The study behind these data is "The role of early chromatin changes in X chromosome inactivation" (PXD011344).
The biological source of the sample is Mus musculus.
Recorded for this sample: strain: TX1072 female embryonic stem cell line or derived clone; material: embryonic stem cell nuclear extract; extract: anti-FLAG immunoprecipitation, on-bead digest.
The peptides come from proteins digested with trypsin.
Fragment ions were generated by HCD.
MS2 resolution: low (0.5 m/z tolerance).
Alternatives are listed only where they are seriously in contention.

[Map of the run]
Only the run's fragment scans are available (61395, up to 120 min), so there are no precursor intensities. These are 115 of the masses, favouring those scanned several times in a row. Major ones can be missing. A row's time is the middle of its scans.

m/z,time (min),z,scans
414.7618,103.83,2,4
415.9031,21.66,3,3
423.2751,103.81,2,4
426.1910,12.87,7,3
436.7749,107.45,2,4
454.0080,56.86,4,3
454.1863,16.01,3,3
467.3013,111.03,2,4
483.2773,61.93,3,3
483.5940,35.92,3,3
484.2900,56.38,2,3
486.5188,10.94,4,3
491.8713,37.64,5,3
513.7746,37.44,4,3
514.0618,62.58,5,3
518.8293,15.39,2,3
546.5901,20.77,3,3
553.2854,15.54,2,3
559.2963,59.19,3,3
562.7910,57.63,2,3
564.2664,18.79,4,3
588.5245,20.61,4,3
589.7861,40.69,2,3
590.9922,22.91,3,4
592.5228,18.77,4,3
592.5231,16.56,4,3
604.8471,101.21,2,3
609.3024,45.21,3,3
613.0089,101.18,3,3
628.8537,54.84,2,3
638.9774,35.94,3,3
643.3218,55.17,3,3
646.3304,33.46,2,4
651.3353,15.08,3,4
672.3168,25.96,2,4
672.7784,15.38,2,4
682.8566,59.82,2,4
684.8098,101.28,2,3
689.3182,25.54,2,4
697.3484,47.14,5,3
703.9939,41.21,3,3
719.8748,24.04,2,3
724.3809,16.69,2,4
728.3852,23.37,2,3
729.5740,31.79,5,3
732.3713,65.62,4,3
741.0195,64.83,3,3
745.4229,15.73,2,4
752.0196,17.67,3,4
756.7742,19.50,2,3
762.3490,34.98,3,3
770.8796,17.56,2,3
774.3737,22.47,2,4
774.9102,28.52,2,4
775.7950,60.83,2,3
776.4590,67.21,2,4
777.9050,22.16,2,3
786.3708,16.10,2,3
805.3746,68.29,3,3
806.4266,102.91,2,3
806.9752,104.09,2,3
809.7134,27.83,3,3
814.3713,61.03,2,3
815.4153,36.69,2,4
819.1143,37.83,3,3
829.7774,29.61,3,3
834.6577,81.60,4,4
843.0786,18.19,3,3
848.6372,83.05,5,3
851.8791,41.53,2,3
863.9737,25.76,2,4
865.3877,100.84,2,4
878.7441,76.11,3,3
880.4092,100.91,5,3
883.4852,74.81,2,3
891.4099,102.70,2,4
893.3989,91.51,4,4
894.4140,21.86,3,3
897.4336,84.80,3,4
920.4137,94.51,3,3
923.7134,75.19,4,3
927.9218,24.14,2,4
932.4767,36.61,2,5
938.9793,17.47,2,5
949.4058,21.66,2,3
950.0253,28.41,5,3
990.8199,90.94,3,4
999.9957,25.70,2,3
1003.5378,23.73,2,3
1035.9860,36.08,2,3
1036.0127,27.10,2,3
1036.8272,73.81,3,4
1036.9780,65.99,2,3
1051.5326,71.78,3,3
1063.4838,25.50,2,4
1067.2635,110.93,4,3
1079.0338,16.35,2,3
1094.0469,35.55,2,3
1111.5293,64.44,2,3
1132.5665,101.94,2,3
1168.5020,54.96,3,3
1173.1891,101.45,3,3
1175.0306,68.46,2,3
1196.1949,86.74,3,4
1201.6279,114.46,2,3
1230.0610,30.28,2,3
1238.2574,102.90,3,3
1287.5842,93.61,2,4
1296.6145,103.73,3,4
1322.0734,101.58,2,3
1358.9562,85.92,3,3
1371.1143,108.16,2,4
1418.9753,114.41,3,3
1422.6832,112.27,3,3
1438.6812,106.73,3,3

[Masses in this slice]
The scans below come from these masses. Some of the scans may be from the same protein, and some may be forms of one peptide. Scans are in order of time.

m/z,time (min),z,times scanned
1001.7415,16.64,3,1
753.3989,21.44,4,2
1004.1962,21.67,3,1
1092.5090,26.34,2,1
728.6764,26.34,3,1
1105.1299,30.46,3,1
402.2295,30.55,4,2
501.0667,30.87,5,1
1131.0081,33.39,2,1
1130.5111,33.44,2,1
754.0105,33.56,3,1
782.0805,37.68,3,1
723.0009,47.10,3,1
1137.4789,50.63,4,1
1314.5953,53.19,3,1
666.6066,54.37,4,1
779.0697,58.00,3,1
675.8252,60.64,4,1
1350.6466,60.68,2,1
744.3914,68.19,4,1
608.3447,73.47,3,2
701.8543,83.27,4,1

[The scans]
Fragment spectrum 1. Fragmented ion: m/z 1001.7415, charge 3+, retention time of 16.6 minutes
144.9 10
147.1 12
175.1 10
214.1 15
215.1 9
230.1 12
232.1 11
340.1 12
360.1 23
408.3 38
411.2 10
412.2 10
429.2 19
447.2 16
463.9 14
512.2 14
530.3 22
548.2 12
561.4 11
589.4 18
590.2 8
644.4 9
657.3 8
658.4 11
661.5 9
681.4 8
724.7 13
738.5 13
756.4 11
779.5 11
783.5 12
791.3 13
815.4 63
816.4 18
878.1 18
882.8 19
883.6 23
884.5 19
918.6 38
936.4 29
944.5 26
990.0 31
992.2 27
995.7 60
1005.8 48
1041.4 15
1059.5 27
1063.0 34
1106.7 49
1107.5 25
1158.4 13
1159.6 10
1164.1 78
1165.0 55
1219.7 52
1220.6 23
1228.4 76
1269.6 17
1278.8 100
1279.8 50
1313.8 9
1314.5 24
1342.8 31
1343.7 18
Assignments: 175.1 (y1), 360.1 (y3), 589.4 (y6), 815.4 (y8), 408.3 (y8²⁺), 944.5 (y9), 1059.5 (y10), 1158.4 (y11), 644.4 (y12²⁺), 882.8 (y17²⁺), 918.6 (y18²⁺), 1005.8 (y20²⁺), 1063.0 (y21²⁺), 1106.7 (y22²⁺), 1164.1 (y23²⁺), 1228.4 (y24²⁺), 1278.8 (y25²⁺), 1342.8 (y27²⁺), 144.9 (b2), 447.2 (b6), 548.2 (b7), 791.3 (b9), 1041.4 (y10-H2O), 429.2 (b6-H2O), 661.5 (b15-H2O²⁺), 756.4 (b17-H2O²⁺), 214.1 (y2-H2O or b3-H2O), 232.1 (y2 or b3), 530.3 (b7-H2O or y10²⁺), 1269.6 (y12-H2O or y25-H2O²⁺), 995.7 (precursor-H2O³⁺), 816.4 (y8 M+1), 1159.6 (y11 M+1)
Peptide matches:
- GSSSGATQDSDSSATCSADEVDEPEGGDKGR at M+1, very strong

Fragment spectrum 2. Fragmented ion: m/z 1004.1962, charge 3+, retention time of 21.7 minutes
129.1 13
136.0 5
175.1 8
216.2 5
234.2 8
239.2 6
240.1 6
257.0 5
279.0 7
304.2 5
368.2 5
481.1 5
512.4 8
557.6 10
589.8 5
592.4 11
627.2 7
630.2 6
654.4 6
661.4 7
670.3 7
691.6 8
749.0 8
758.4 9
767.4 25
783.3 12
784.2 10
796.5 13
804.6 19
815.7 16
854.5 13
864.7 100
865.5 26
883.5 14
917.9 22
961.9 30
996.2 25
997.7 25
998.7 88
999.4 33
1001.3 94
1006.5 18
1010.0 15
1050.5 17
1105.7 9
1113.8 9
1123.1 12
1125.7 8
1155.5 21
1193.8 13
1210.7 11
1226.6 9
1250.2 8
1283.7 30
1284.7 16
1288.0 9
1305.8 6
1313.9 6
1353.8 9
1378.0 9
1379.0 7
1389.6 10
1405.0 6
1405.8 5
Assignments: 234.2 (y2), 670.3 (y6), 767.4 (y7), 854.5 (y8), 1050.5 (y10), 589.8 (y11²⁺), 864.7 (y16²⁺), 999.4 (y19²⁺), 1313.9 (y24²⁺), 1378.0 (y25²⁺), 1155.5 (b10), 1283.7 (b11), 1123.1 (b20²⁺), 883.5 (b24³⁺), 1389.6 (b25²⁺), 216.2 (y2-H2O), 758.4 (y14-H2O²⁺), 239.2 (b2-H2O), 240.1 (b2-NH3), 368.2 (b3-NH3), 1113.8 (b20-H2O²⁺), 1210.7 (b22-H2O²⁺), 129.1 (y1-H2O or b2²⁺), 1284.7 (b11 M+1)
Peptide matches:
- KQQQLEEEAAKPPEPEKPVSPPPIESK, very strong

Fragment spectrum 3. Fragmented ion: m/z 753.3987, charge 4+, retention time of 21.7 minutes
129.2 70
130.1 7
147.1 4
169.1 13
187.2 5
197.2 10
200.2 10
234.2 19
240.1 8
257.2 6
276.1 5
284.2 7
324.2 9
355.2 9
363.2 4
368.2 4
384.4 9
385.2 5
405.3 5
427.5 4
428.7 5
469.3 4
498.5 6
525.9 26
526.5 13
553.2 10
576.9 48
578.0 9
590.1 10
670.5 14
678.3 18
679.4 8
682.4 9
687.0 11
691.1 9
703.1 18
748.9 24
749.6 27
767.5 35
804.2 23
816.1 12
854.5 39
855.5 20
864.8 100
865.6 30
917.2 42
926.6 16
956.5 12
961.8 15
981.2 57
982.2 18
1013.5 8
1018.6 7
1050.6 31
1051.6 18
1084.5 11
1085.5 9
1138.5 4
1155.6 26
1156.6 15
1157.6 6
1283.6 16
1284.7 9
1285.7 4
The same neutral mass as scan 2, at another charge and at about the same time. Shared peaks include that scan's b11, y2, y6, y7, y8, y10, y11²⁺ and y16²⁺.
Assignments: 147.1 (y1), 234.2 (y2), 363.2 (y3), 670.5 (y6), 767.5 (y7), 384.4 (y7²⁺), 854.5 (y8), 1050.6 (y10), 525.9 (y10²⁺), 590.1 (y11²⁺), 703.1 (y13²⁺), 469.3 (y13³⁺), 816.1 (y15²⁺), 864.8 (y16²⁺), 576.9 (y16³⁺), 961.8 (y26³⁺), 257.2 (b2), 1013.5 (b8), 1084.5 (b9), 1155.6 (b10), 1283.6 (b11), 691.1 (b12²⁺), 804.2 (b14²⁺), 917.2 (b16²⁺), 981.2 (b17²⁺), 687.0 (b18³⁺), 926.6 (b25³⁺), 240.1 (b2-NH3), 368.2 (b3-NH3), 1138.5 (b10-NH3), 129.2 (y1-H2O or b2²⁺), 855.5 (y8 M+1), 1051.6 (y10 M+1), 1085.5 (b9 M+1), 1156.6 (b10 M+1), 1284.7 (b11 M+1)
Peptide matches:
- KQQQLEEEAAKPPEPEKPVSPPPIESK, very strong

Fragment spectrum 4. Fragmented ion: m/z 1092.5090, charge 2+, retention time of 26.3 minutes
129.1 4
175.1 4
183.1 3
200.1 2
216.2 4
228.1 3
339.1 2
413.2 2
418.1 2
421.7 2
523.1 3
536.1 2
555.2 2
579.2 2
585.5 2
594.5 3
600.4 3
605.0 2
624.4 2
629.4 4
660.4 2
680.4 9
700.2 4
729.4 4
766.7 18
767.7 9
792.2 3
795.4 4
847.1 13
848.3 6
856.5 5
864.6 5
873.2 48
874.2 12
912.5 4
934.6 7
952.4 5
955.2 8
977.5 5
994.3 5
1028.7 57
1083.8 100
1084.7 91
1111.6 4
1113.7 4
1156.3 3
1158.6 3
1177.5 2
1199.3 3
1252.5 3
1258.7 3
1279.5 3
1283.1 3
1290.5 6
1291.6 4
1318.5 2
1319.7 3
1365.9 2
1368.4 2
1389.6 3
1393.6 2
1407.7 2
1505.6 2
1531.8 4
Assignments: 579.2 (y4), 680.4 (y5), 795.4 (y6), 605.0 (y9²⁺), 1028.7 (y16²⁺), 228.1 (b2), 847.1 (b7), 1389.6 (b11), 955.2 (b15²⁺), 129.1 (y1-H2O), 934.6 (y7-NH3), 1319.7 (y10-H2O), 1407.7 (y11-NH3), 200.1 (a2), 1083.8 (precursor-H2O²⁺)
Peptide matches:
- QVTNMWSEQERDTFREK, very strong

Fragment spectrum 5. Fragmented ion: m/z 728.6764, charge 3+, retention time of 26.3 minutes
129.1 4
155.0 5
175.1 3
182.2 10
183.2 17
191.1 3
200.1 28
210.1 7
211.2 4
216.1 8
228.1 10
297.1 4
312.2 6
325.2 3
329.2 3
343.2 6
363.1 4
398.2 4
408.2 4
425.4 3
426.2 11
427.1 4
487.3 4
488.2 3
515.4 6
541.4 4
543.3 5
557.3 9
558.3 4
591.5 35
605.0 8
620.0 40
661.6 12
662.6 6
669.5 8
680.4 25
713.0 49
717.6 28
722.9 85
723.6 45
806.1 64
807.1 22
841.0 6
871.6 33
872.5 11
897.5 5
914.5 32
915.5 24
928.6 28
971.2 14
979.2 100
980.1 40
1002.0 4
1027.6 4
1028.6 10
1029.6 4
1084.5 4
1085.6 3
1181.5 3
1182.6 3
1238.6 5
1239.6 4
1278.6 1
The same neutral mass as scan 4, at another charge and at about the same time. The peaks in common include scan 4's b2, y5, y9²⁺ and y16²⁺.
Assignments: 680.4 (y5), 605.0 (y9²⁺), 669.5 (y10²⁺), 713.0 (y11²⁺), 806.1 (y12²⁺), 871.6 (y13²⁺), 928.6 (y14²⁺), 979.2 (y15²⁺), 1028.6 (y16²⁺), 228.1 (b2), 329.2 (b3), 129.1 (y1-H2O), 210.1 (b2-H2O), 312.2 (b3-NH3), 426.2 (b4-NH3), 557.3 (b5-NH3), 200.1 (a2), 722.9 (precursor-H2O³⁺), 427.1 (b4-NH3 M+1), 558.3 (b5-NH3 M+1)
Peptide matches:
- QVTNMWSEQERDTFREK, very strong

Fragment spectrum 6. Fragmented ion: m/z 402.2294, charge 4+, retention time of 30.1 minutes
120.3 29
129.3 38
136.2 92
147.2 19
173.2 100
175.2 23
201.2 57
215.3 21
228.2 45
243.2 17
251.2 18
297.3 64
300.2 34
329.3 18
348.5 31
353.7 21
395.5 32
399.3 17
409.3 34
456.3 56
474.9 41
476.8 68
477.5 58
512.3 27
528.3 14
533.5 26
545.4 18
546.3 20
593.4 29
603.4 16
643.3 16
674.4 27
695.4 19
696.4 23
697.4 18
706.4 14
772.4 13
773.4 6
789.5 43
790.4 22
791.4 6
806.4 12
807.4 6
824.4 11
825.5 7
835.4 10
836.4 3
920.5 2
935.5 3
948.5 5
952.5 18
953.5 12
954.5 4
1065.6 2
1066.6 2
Assignments: 147.2 (y1), 545.4 (y4), 674.4 (y5), 789.5 (y6), 395.5 (y6²⁺), 952.5 (y7), 476.8 (y7²⁺), 1065.6 (y8), 533.5 (y8²⁺), 201.2 (b2), 300.2 (b3), 409.3 (b7²⁺), 129.3 (y1-H2O), 528.3 (y4-NH3), 772.4 (y6-NH3), 935.5 (y7-NH3), 173.2 (a2), 136.2 (imm(Y)), 773.4 (y6-NH3 M+1), 790.4 (y6 M+1), 953.5 (y7 M+1)
Peptide matches:
- SIVQIIYDENRKK, weak
- SLVQIIYDENRKK, weak

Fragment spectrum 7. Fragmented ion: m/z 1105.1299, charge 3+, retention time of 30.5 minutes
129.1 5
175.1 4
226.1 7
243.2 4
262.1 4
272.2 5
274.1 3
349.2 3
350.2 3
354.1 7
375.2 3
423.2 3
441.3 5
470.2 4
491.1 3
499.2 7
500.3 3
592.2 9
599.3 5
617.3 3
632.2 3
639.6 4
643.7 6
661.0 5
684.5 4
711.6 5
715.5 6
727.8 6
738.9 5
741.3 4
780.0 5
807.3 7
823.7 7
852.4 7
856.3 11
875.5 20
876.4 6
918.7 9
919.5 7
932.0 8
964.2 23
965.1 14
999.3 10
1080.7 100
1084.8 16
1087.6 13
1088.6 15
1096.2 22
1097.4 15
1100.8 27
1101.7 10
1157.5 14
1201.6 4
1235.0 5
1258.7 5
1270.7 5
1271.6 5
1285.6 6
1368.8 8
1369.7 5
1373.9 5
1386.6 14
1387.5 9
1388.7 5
Assignments: 175.1 (y1), 349.2 (y3), 592.2 (y5), 852.4 (y7), 999.3 (y8), 1157.5 (y10), 1270.7 (y11), 964.2 (y17²⁺), 1100.8 (y20²⁺), 1285.6 (b12), 1386.6 (b13), 272.2 (b3-H2O), 1387.5 (b13 M+1)
Peptide matches:
- SMANEANHEETATPQQSSELASM[+15.9949]EMNESSR at M+1, weak
- SMANEANHEETATPQQSSELASMEM[+15.9949]NESSR at M+1, very weak

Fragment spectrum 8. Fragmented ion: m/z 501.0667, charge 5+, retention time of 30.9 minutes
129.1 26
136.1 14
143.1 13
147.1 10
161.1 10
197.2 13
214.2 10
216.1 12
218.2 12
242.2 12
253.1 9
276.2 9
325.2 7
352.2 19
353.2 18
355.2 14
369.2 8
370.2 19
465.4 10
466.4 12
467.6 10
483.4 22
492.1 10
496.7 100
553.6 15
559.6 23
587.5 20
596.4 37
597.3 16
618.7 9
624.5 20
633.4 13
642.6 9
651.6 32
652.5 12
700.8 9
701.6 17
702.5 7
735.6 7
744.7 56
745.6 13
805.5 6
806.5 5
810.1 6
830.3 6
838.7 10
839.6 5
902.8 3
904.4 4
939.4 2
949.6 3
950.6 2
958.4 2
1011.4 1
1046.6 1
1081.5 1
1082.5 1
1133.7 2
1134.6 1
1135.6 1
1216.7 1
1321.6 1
Assignments: 147.1 (y1), 218.2 (y2), 355.2 (y3), 805.5 (y7), 904.4 (y8), 587.5 (y10²⁺), 651.6 (y11²⁺), 700.8 (y12²⁺), 467.6 (y12³⁺), 744.7 (y13²⁺), 496.7 (y13³⁺), 810.1 (y14²⁺), 838.7 (y15²⁺), 559.6 (y15³⁺), 902.8 (y16²⁺), 242.2 (b2), 370.2 (b4), 483.4 (b5), 129.1 (y1-H2O), 352.2 (b4-H2O), 465.4 (b5-H2O), 1133.7 (b21-H2O²⁺), 214.2 (a2), 596.4 (y16-H2O³⁺ or y16-NH3³⁺)
Peptide matches:
- QLGAISQQGMSVQLRVPHSEHAK, very strong

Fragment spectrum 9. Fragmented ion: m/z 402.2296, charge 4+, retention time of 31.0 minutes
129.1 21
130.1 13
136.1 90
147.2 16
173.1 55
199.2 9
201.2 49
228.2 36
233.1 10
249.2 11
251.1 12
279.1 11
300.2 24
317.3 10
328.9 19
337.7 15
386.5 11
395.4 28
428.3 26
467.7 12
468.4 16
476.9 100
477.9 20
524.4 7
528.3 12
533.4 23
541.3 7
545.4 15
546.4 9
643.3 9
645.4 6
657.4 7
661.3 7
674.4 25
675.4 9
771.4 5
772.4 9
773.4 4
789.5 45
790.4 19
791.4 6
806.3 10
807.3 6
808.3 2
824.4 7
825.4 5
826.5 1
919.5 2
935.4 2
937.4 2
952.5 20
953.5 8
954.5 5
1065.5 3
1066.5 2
Assignments: 147.2 (y1), 545.4 (y4), 674.4 (y5), 337.7 (y5²⁺), 789.5 (y6), 395.4 (y6²⁺), 952.5 (y7), 476.9 (y7²⁺), 1065.5 (y8), 533.4 (y8²⁺), 201.2 (b2), 300.2 (b3), 428.3 (b4), 541.3 (b5), 129.1 (y1-H2O), 528.3 (y4-NH3), 771.4 (y6-H2O), 772.4 (y6-NH3), 173.1 (a2), 136.1 (imm(Y)), 675.4 (y5 M+1), 773.4 (y6-NH3 M+1), 790.4 (y6 M+1), 953.5 (y7 M+1), 1066.5 (y8 M+1)
Peptide matches:
- SIVQIIYDENRKK, weak
- SLVQIIYDENRKK, weak

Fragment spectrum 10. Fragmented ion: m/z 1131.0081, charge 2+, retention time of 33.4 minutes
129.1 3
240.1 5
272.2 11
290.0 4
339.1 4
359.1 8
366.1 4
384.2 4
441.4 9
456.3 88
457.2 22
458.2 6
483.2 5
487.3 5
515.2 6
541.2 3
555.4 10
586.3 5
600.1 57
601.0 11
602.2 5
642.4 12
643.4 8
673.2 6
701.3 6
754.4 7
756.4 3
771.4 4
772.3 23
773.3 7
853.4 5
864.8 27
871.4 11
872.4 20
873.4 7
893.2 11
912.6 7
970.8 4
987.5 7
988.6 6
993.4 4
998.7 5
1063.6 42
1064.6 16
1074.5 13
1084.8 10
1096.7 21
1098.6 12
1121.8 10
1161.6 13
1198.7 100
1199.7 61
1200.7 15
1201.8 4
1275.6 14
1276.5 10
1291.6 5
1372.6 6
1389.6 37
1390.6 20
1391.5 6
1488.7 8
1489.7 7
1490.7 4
Assignments: 272.2 (y2), 359.1 (y3), 456.3 (y4), 555.4 (y5), 642.4 (y6), 771.4 (y7), 872.4 (y8), 987.5 (y9), 1074.5 (y10), 1161.6 (y11), 1275.6 (y12), 1389.6 (y13), 1488.7 (y14), 864.8 (y17²⁺), 893.2 (y18²⁺), 701.3 (b8), 772.3 (b9), 871.4 (b10), 1372.6 (y13-NH3), 515.2 (b6-H2O), 853.4 (b10-H2O), 129.1 (a2), 673.2 (a8), 1121.8 (precursor-H2O²⁺), 457.2 (y4 M+1), 773.3 (b9 M+1), 873.4 (y8 M+1), 1276.5 (y12 M+1), 1390.6 (y13 M+1)
Peptide matches:
- VGECSGPAAVNNSSDTESVPSPR at M+1, very weak
- VGECSGPAAVN[+0.9840]NSSDTESVPSPR, very weak
- VGECSGPAAVNN[+0.9840]SSDTESVPSPR, very weak

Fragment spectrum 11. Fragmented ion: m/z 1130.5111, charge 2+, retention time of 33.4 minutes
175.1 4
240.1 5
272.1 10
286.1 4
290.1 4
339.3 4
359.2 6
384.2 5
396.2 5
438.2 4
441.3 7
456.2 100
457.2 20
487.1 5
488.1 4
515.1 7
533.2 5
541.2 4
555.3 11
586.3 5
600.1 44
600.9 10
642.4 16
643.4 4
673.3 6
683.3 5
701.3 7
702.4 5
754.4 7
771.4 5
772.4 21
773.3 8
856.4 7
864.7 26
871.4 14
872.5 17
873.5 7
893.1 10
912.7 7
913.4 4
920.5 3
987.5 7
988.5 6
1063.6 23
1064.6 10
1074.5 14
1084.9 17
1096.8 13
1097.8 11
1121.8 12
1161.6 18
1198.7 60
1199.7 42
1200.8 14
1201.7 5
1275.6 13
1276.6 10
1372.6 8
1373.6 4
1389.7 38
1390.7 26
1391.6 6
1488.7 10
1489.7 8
Assignments: 175.1 (y1), 272.1 (y2), 359.2 (y3), 456.2 (y4), 555.3 (y5), 642.4 (y6), 771.4 (y7), 872.5 (y8), 987.5 (y9), 1074.5 (y10), 1161.6 (y11), 1275.6 (y12), 1389.7 (y13), 1488.7 (y14), 864.7 (y17²⁺), 893.1 (y18²⁺), 286.1 (b3), 533.2 (b6), 701.3 (b8), 772.4 (b9), 871.4 (b10), 1489.7 (b16), 438.2 (y4-H2O), 1372.6 (y13-NH3), 515.1 (b6-H2O), 683.3 (b8-H2O), 673.3 (a8), 1121.8 (precursor-H2O²⁺), 457.2 (y4 M+1), 643.4 (y6 M+1), 773.3 (b9 M+1), 873.5 (y8 M+1), 1276.6 (y12 M+1), 1373.6 (y13-NH3 M+1), 1390.7 (y13 M+1)
Peptide matches:
- VGECSGPAAVNNSSDTESVPSPR, very strong

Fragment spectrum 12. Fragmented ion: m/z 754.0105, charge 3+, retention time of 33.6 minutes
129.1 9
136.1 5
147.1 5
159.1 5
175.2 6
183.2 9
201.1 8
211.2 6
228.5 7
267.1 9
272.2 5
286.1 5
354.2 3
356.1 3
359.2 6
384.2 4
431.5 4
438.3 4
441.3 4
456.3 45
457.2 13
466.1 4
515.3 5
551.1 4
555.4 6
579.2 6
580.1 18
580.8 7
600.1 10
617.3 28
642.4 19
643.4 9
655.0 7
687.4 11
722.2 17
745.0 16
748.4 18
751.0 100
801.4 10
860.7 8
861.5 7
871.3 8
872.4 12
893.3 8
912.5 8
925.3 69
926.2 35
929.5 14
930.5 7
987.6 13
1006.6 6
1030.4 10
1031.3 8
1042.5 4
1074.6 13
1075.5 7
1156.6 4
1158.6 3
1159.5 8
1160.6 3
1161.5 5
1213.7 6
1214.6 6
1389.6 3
Same neutral mass as scan 11, in a different charge state and at about the same time. Recurring here: that scan's y5, y6, y8, y9, y10, y11, y13 and y18²⁺.
Assignments: 175.2 (y1), 272.2 (y2), 359.2 (y3), 456.3 (y4), 555.4 (y5), 642.4 (y6), 872.4 (y8), 987.6 (y9), 1074.6 (y10), 1161.5 (y11), 1389.6 (y13), 745.0 (y14²⁺), 893.3 (y18²⁺), 286.1 (b3), 267.1 (b6²⁺), 871.3 (b10), 438.3 (y4-H2O), 129.1 (a2), 748.4 (precursor-H2O³⁺), 457.2 (y4 M+1), 643.4 (y6 M+1), 1075.5 (y10 M+1)
Peptide matches:
- VGECSGPAAVNNSSDTESVPSPR, very strong

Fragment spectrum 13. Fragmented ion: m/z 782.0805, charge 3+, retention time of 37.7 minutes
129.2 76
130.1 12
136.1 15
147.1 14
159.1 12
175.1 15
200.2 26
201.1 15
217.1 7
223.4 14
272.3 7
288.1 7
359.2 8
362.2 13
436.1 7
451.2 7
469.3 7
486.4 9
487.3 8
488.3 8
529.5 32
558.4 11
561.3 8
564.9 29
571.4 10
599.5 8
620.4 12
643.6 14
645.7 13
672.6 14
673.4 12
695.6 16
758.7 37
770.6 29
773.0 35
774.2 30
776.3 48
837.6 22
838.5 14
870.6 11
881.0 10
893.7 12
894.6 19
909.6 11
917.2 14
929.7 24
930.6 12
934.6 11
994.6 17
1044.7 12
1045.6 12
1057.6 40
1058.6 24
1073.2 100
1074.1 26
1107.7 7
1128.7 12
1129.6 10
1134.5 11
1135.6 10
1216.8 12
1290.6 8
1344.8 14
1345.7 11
Assignments: 147.1 (y1), 362.2 (y4), 620.4 (y6), 1057.6 (y10), 529.5 (y10²⁺), 1128.7 (y11), 564.9 (y11²⁺), 1344.8 (y13), 773.0 (y15²⁺), 837.6 (y16²⁺), 929.7 (y18²⁺), 1044.7 (y20²⁺), 1073.2 (y21²⁺), 758.7 (y22³⁺), 200.2 (b2), 558.4 (b6), 451.2 (b9²⁺), 217.1 (y2-NH3), 469.3 (b5-H2O), 129.2 (y1-H2O or b3²⁺), 776.3 (precursor-H2O³⁺), 1058.6 (y10 M+1), 1129.6 (y11 M+1), 1345.7 (y13 M+1)
Peptide matches:
- AKGTEAIETVSEAPLKVEEAGSK, very strong

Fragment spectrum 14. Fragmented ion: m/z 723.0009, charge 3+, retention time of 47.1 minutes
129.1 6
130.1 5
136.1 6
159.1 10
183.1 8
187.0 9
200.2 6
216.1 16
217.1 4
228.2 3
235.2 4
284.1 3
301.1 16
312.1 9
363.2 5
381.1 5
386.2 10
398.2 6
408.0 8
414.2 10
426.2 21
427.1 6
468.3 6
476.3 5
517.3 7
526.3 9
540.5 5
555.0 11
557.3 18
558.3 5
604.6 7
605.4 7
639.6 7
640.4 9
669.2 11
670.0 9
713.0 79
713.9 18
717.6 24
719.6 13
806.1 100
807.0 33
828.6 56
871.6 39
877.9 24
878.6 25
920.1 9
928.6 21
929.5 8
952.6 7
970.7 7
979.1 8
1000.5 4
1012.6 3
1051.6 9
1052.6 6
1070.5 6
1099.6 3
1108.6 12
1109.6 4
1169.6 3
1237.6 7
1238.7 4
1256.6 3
Compared with scan 5, the neutral mass is about 17.03 Da lighter. Shared peaks include scan 5's y10²⁺, y11²⁺, y12²⁺, y13²⁺, y14²⁺ and y15²⁺. Shifted by that mass: scan 5's b3 to 312.1.
Assignments: 476.3 (y7²⁺), 669.2 (y10²⁺), 713.0 (y11²⁺), 806.1 (y12²⁺), 871.6 (y13²⁺), 928.6 (y14²⁺), 979.1 (y15²⁺), 312.1 (b3), 426.2 (b4), 557.3 (b5), 129.1 (y1-H2O), 414.2 (y3-H2O), 183.1 (a2), 284.1 (a3), 159.1 (imm(W)), 427.1 (b4 M+1), 558.3 (b5 M+1)
Peptide matches:
- [-17.0265]-QVTNMWSEQERDTFREK, very strong

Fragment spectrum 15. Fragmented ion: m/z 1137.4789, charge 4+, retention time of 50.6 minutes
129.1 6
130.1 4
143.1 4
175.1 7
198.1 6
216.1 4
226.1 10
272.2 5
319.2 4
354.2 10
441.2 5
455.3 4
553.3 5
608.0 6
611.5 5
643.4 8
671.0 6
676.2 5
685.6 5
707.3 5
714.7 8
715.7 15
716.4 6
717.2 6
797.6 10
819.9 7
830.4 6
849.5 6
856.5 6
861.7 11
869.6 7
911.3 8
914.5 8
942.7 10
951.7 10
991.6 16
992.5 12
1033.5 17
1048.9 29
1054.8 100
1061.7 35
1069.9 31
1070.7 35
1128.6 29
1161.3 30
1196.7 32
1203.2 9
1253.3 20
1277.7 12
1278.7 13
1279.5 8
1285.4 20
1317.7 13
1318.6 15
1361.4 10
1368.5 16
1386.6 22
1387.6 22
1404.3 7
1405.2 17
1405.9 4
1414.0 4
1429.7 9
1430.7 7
Assignments: 319.2 (y3), 1161.3 (y19²⁺), 1196.7 (y20²⁺), 1253.3 (y21²⁺), 1317.7 (y22²⁺), 1361.4 (y23²⁺), 1054.8 (y27³⁺), 608.0 (b11²⁺), 1285.4 (b12), 643.4 (b12²⁺), 1386.6 (b13), 1318.6 (b35³⁺), 129.1 (y1-H2O), 707.3 (y6-NH3), 272.2 (b3-H2O), 1368.5 (b13-H2O), 1278.7 (b24-H2O²⁺), 1069.9 (b20-H2O²⁺ or b20-NH3²⁺), 1387.6 (b13 M+1)
Peptide matches:
- SMANEANHEETATPQQSSELASMEMNESSRWTEEEM[+15.9949]ETAK, weak
- SMANEANHEETATPQQSSELASMEM[+15.9949]NESSRWTEEEMETAK, very weak
- SMANEANHEETATPQQSSELASM[+15.9949]EMNESSRWTEEEMETAK, very weak

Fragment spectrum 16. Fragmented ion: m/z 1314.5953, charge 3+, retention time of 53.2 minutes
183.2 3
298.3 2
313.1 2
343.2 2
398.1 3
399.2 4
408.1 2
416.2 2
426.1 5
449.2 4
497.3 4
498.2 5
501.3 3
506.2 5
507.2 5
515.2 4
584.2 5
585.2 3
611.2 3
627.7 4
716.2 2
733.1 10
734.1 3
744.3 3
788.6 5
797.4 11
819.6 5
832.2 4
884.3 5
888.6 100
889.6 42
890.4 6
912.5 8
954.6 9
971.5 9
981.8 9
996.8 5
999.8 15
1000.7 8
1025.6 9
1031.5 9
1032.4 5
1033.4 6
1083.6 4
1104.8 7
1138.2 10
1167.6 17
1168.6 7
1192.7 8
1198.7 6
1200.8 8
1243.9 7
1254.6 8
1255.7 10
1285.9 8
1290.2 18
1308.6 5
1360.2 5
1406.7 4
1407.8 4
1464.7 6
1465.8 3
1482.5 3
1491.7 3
Assignments: 399.2 (y3), 797.4 (y7), 884.3 (y8), 971.5 (y9), 1167.6 (y11), 1254.6 (y12), 1464.7 (y14), 733.1 (y14²⁺), 515.2 (b6), 744.3 (b8), 954.6 (y9-NH3), 1031.5 (y31-H2O³⁺), 313.1 (b4-H2O), 497.3 (b6-H2O), 611.2 (b7-H2O), 981.8 (y19²⁺ or b21-H2O²⁺), 1168.6 (y11 M+1), 1465.8 (y14 M+1)
Peptide matches:
- EGGSLANDSPGDGYHSGAGYSPDGVEPISPVSSPSLTHDK at M+1, strong

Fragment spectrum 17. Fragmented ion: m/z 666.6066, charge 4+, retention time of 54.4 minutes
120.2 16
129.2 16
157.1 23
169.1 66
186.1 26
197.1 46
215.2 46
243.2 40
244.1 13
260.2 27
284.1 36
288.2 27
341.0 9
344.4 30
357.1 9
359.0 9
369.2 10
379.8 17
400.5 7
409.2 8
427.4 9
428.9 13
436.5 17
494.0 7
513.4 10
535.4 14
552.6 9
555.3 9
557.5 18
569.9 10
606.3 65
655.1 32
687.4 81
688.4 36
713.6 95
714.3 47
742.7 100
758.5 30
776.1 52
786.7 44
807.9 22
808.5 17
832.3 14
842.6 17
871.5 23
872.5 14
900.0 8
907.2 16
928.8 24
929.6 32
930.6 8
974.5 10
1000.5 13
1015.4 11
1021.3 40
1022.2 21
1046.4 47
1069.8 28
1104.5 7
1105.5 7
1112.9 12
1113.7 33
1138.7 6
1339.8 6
Assignments: 687.4 (y6), 344.4 (y6²⁺), 758.5 (y7), 379.8 (y7²⁺), 871.5 (y8), 436.5 (y8²⁺), 1000.5 (y9), 1113.7 (y10), 557.5 (y10²⁺), 1339.8 (y12), 555.3 (y15³⁺), 928.8 (y17²⁺), 1021.3 (y19²⁺), 1069.8 (y20²⁺), 713.6 (y20³⁺), 742.7 (y21³⁺), 807.9 (y23³⁺), 243.2 (b2), 1138.7 (b11), 569.9 (b11²⁺), 776.1 (b15²⁺), 129.2 (y1-H2O), 215.2 (a2), 832.3 (y15²⁺ or b16²⁺), 688.4 (y6 M+1), 872.5 (y8 M+1)
Peptide matches:
- LEPVSPPSPPHADPELELAPSRLSK, very strong

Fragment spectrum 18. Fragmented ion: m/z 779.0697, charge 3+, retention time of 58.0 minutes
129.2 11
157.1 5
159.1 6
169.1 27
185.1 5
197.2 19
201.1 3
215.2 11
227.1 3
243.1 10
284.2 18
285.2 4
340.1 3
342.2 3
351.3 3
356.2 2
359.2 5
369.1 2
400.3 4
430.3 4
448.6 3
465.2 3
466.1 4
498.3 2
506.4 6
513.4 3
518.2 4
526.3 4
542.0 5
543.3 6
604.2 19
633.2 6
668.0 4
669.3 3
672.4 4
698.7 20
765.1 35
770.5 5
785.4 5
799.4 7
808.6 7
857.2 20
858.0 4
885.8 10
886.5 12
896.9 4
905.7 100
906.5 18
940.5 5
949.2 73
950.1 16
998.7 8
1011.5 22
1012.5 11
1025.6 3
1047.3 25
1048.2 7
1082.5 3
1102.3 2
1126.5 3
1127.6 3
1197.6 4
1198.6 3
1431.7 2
Relative to scan 17, this peptide measures about 328.21 Da lighter. Shared peaks include scan 17's b2. Shifted by that mass: scan 17's y6 to 359.2 (y3 here), y7 to 430.3 (y4 here), y8 to 543.3 (y5 here), y9 to 672.4 (y6 here), y10 to 785.4 (y7 here).
Assignments: 359.2 (y3), 430.3 (y4), 543.3 (y5), 672.4 (y6), 785.4 (y7), 1011.5 (y9), 506.4 (y9²⁺), 1126.5 (y10), 1197.6 (y11), 668.0 (y12²⁺), 1431.7 (y13), 765.1 (y14²⁺), 808.6 (y15²⁺), 857.2 (y16²⁺), 905.7 (y17²⁺), 604.2 (y17³⁺), 949.2 (y18²⁺), 998.7 (y19²⁺), 1047.3 (y20²⁺), 698.7 (y20³⁺), 243.1 (b2), 340.1 (b3), 157.1 (y1-H2O), 342.2 (y3-NH3), 886.5 (b9-H2O), 215.2 (a2), 1012.5 (y9 M+1), 1127.6 (y10 M+1), 1198.6 (y11 M+1)
Peptide matches:
- LEPVSPPSPPHADPELELAPSR, very strong

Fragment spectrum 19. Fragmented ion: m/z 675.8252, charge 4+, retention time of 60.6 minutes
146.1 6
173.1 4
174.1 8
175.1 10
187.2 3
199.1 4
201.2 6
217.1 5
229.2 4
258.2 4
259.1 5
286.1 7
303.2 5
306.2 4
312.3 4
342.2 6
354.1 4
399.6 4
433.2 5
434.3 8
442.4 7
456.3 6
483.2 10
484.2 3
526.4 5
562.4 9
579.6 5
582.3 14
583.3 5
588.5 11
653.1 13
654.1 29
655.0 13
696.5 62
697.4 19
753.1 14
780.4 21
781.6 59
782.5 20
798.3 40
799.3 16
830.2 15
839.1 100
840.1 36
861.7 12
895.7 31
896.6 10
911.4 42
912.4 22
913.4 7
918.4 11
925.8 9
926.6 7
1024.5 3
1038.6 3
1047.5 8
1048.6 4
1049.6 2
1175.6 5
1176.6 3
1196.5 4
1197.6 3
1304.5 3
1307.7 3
Assignments: 175.1 (y1), 306.2 (y2), 434.3 (y3), 562.4 (y4), 918.4 (y7), 1047.5 (y8), 1175.6 (y9), 588.5 (y9²⁺), 1304.5 (y10), 653.1 (y10²⁺), 696.5 (y11²⁺), 753.1 (y12²⁺), 781.6 (y13²⁺), 839.1 (y14²⁺), 895.7 (y15²⁺), 217.1 (b2), 354.1 (b3), 483.2 (b4), 582.3 (b5), 798.3 (b7), 911.4 (b8), 456.3 (b8²⁺), 1024.5 (b9), 1196.5 (b11), 199.1 (b2-H2O), 780.4 (b7-H2O), 484.2 (b4 M+1), 583.3 (b5 M+1), 799.3 (b7 M+1), 912.4 (b8 M+1), 1048.6 (y8 M+1), 1176.6 (y9 M+1), 1197.6 (b11 M+1)
Peptide matches:
- SEHEVSEIIDGLSEQENLEKQMR, very strong

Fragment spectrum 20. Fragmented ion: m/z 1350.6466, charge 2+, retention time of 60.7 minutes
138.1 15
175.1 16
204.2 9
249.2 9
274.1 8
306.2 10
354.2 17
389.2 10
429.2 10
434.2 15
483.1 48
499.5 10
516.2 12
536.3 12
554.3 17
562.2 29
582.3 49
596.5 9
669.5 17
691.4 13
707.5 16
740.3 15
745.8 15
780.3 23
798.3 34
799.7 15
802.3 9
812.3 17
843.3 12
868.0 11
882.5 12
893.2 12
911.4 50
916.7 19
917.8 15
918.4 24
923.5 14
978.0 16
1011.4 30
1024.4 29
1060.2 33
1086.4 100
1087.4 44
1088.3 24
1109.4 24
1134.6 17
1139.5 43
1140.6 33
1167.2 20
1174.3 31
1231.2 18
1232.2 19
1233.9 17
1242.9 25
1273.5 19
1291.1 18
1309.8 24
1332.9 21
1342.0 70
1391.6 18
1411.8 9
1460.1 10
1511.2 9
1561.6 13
Same neutral mass as scan 19, in a different charge state and at about the same time. The peaks in common include that scan's b7, b8, b9, y1, y2, y3, y4 and y7.
Assignments: 175.1 (y1), 306.2 (y2), 434.2 (y3), 562.2 (y4), 691.4 (y5), 918.4 (y7), 1391.6 (y11), 1561.6 (y13), 1060.2 (y18²⁺), 1109.4 (y19²⁺), 1174.3 (y20²⁺), 1242.9 (y21²⁺), 354.2 (b3), 483.1 (b4), 582.3 (b5), 798.3 (b7), 911.4 (b8), 1024.4 (b9), 1139.5 (b10), 780.3 (b7-H2O), 554.3 (a5), 1342.0 (precursor-H2O²⁺), 1140.6 (b10 M+1)
Peptide matches:
- SEHEVSEIIDGLSEQENLEKQMR, very strong

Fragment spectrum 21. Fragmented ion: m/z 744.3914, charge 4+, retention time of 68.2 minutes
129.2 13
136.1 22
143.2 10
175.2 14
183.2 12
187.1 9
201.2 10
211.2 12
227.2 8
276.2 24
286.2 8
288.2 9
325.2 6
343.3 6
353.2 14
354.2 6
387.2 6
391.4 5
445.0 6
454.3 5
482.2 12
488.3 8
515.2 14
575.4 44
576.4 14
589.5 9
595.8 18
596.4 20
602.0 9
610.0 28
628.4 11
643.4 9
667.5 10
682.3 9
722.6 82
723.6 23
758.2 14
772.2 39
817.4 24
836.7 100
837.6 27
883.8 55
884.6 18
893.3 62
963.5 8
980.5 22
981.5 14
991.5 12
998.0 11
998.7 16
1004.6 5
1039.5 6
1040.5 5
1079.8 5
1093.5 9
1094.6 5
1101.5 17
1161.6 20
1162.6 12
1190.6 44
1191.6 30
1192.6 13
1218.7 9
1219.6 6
Assignments: 175.2 (y1), 276.2 (y2), 391.4 (y3), 575.4 (y5), 288.2 (y5²⁺), 817.4 (y7), 980.5 (y8), 1093.5 (y9), 1190.6 (y10), 201.2 (b2), 343.3 (b4), 991.5 (b9), 1161.6 (b11), 1218.7 (b12), 610.0 (b12²⁺), 722.6 (b14²⁺), 772.2 (b15²⁺), 515.2 (b15³⁺), 836.7 (b16²⁺), 893.3 (b17²⁺), 998.0 (b19²⁺), 1079.8 (b20²⁺), 183.2 (b2-H2O), 325.2 (b4-H2O), 595.8 (y10²⁺ or b17³⁺), 136.1 (imm(Y)), 576.4 (y5 M+1), 981.5 (y8 M+1), 1094.6 (y9 M+1), 1162.6 (b11 M+1), 1191.6 (y10 M+1), 1219.6 (b12 M+1)
Peptide matches:
- AEAAHRILEGLGPQVELPLYNQPSDTR, very strong

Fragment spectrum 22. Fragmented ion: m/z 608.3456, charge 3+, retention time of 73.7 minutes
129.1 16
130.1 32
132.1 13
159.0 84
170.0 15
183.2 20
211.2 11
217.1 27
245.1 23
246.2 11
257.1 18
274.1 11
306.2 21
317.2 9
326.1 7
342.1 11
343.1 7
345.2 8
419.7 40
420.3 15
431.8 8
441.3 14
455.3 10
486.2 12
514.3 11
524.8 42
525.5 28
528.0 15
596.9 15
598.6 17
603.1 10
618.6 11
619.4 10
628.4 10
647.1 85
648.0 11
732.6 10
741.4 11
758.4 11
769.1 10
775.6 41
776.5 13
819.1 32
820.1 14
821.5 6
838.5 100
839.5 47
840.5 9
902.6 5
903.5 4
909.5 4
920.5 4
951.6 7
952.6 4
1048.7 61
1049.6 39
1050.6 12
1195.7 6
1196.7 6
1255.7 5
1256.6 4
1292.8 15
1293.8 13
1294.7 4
Assignments: 741.4 (y6), 838.5 (y7), 419.7 (y7²⁺), 951.6 (y8), 1048.7 (y9), 524.8 (y9²⁺), 1195.7 (y10), 598.6 (y10²⁺), 1292.8 (y11), 647.1 (y11²⁺), 431.8 (y11³⁺), 775.6 (y14²⁺), 819.1 (y15²⁺), 274.1 (b2), 628.4 (b6), 129.1 (y1-H2O), 130.1 (y1-NH3), 821.5 (y7-NH3), 159.0 (imm(W)), 839.5 (y7 M+1), 952.6 (y8 M+1), 1049.6 (y9 M+1), 1293.8 (y11 M+1)
Peptide matches:
- WSSGLPFPIPPREVIK, very strong

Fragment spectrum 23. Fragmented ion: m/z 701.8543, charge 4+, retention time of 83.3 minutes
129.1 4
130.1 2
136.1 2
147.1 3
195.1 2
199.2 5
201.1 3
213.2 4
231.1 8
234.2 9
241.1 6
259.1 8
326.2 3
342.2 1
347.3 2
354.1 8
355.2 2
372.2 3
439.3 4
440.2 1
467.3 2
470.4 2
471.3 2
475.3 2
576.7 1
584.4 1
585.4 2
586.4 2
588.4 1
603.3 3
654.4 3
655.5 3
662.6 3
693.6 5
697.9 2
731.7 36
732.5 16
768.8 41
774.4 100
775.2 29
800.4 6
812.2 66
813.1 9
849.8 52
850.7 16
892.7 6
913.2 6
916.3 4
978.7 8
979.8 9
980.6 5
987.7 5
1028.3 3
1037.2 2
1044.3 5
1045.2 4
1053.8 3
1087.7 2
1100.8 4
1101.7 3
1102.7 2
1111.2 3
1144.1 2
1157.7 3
Assignments: 147.1 (y1), 234.2 (y2), 347.3 (y3), 475.3 (y4), 603.3 (y5), 774.4 (y19³⁺), 812.2 (y20³⁺), 849.8 (y21³⁺), 259.1 (b2), 372.2 (b3), 987.7 (b16²⁺), 1037.2 (b17²⁺), 129.1 (y1-H2O), 241.1 (b2-H2O), 354.1 (b3-H2O), 467.3 (b4-H2O), 978.7 (b16-H2O²⁺), 231.1 (a2), 731.7 (y12²⁺ or y18³⁺), 355.2 (b3-H2O M+1)
Peptide matches:
- EELIQNMDRVDREITMVEQQISK, very strong

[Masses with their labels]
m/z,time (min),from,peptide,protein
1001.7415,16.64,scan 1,GSSSGATQDSDSSATCSADEVDEPEGGDKGR at M+1,Ncor2
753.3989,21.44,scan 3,KQQQLEEEAAKPPEPEKPVSPPPIESK,Ncor2
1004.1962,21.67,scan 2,KQQQLEEEAAKPPEPEKPVSPPPIESK,Ncor2
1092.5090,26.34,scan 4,QVTNMWSEQERDTFREK,Ncor2
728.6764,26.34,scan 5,QVTNMWSEQERDTFREK,Ncor2
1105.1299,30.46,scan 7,SMANEANHEETATPQQSSELASM[+15.9949]EMNESSR at M+1 (site uncertain),Ncor2
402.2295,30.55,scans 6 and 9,SIVQIIYDENRKK (I or L uncertain),Ncor2 (or a close relative)
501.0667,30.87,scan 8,QLGAISQQGMSVQLRVPHSEHAK,Ncor2
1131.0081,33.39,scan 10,VGECSGPAAVNNSSDTESVPSPR at M+1 (modification uncertain),Ncor2
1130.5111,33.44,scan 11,VGECSGPAAVNNSSDTESVPSPR,Ncor2
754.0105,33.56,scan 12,VGECSGPAAVNNSSDTESVPSPR,Ncor2
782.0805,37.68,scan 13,AKGTEAIETVSEAPLKVEEAGSK,Ncor2
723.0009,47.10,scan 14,[-17.0265]-QVTNMWSEQERDTFREK,Ncor2
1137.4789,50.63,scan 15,SMANEANHEETATPQQSSELASMEMNESSRWTEEEM[+15.9949]ETAK (site uncertain),Ncor2
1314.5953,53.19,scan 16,EGGSLANDSPGDGYHSGAGYSPDGVEPISPVSSPSLTHDK at M+1,a variant or close relative of Ncor2
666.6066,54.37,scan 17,LEPVSPPSPPHADPELELAPSRLSK,Ncor2
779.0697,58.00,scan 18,LEPVSPPSPPHADPELELAPSR,Ncor2
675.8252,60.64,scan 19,SEHEVSEIIDGLSEQENLEKQMR,Ncor2
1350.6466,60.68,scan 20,SEHEVSEIIDGLSEQENLEKQMR,Ncor2
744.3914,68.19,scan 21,AEAAHRILEGLGPQVELPLYNQPSDTR,Ncor2
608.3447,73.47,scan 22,WSSGLPFPIPPREVIK,Ncor2
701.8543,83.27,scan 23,EELIQNMDRVDREITMVEQQISK,Ncor2

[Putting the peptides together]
- Scans 1, 2, 3, 4, 5, 6, 7, 8, 9, 10, 11, 12, 13, 14, 15, 16, 17, 18, 19, 20, 21, 22 and 23: 16 peptides of Nuclear receptor corepressor 2 (Ncor2, Q9WU42) or of its close relatives.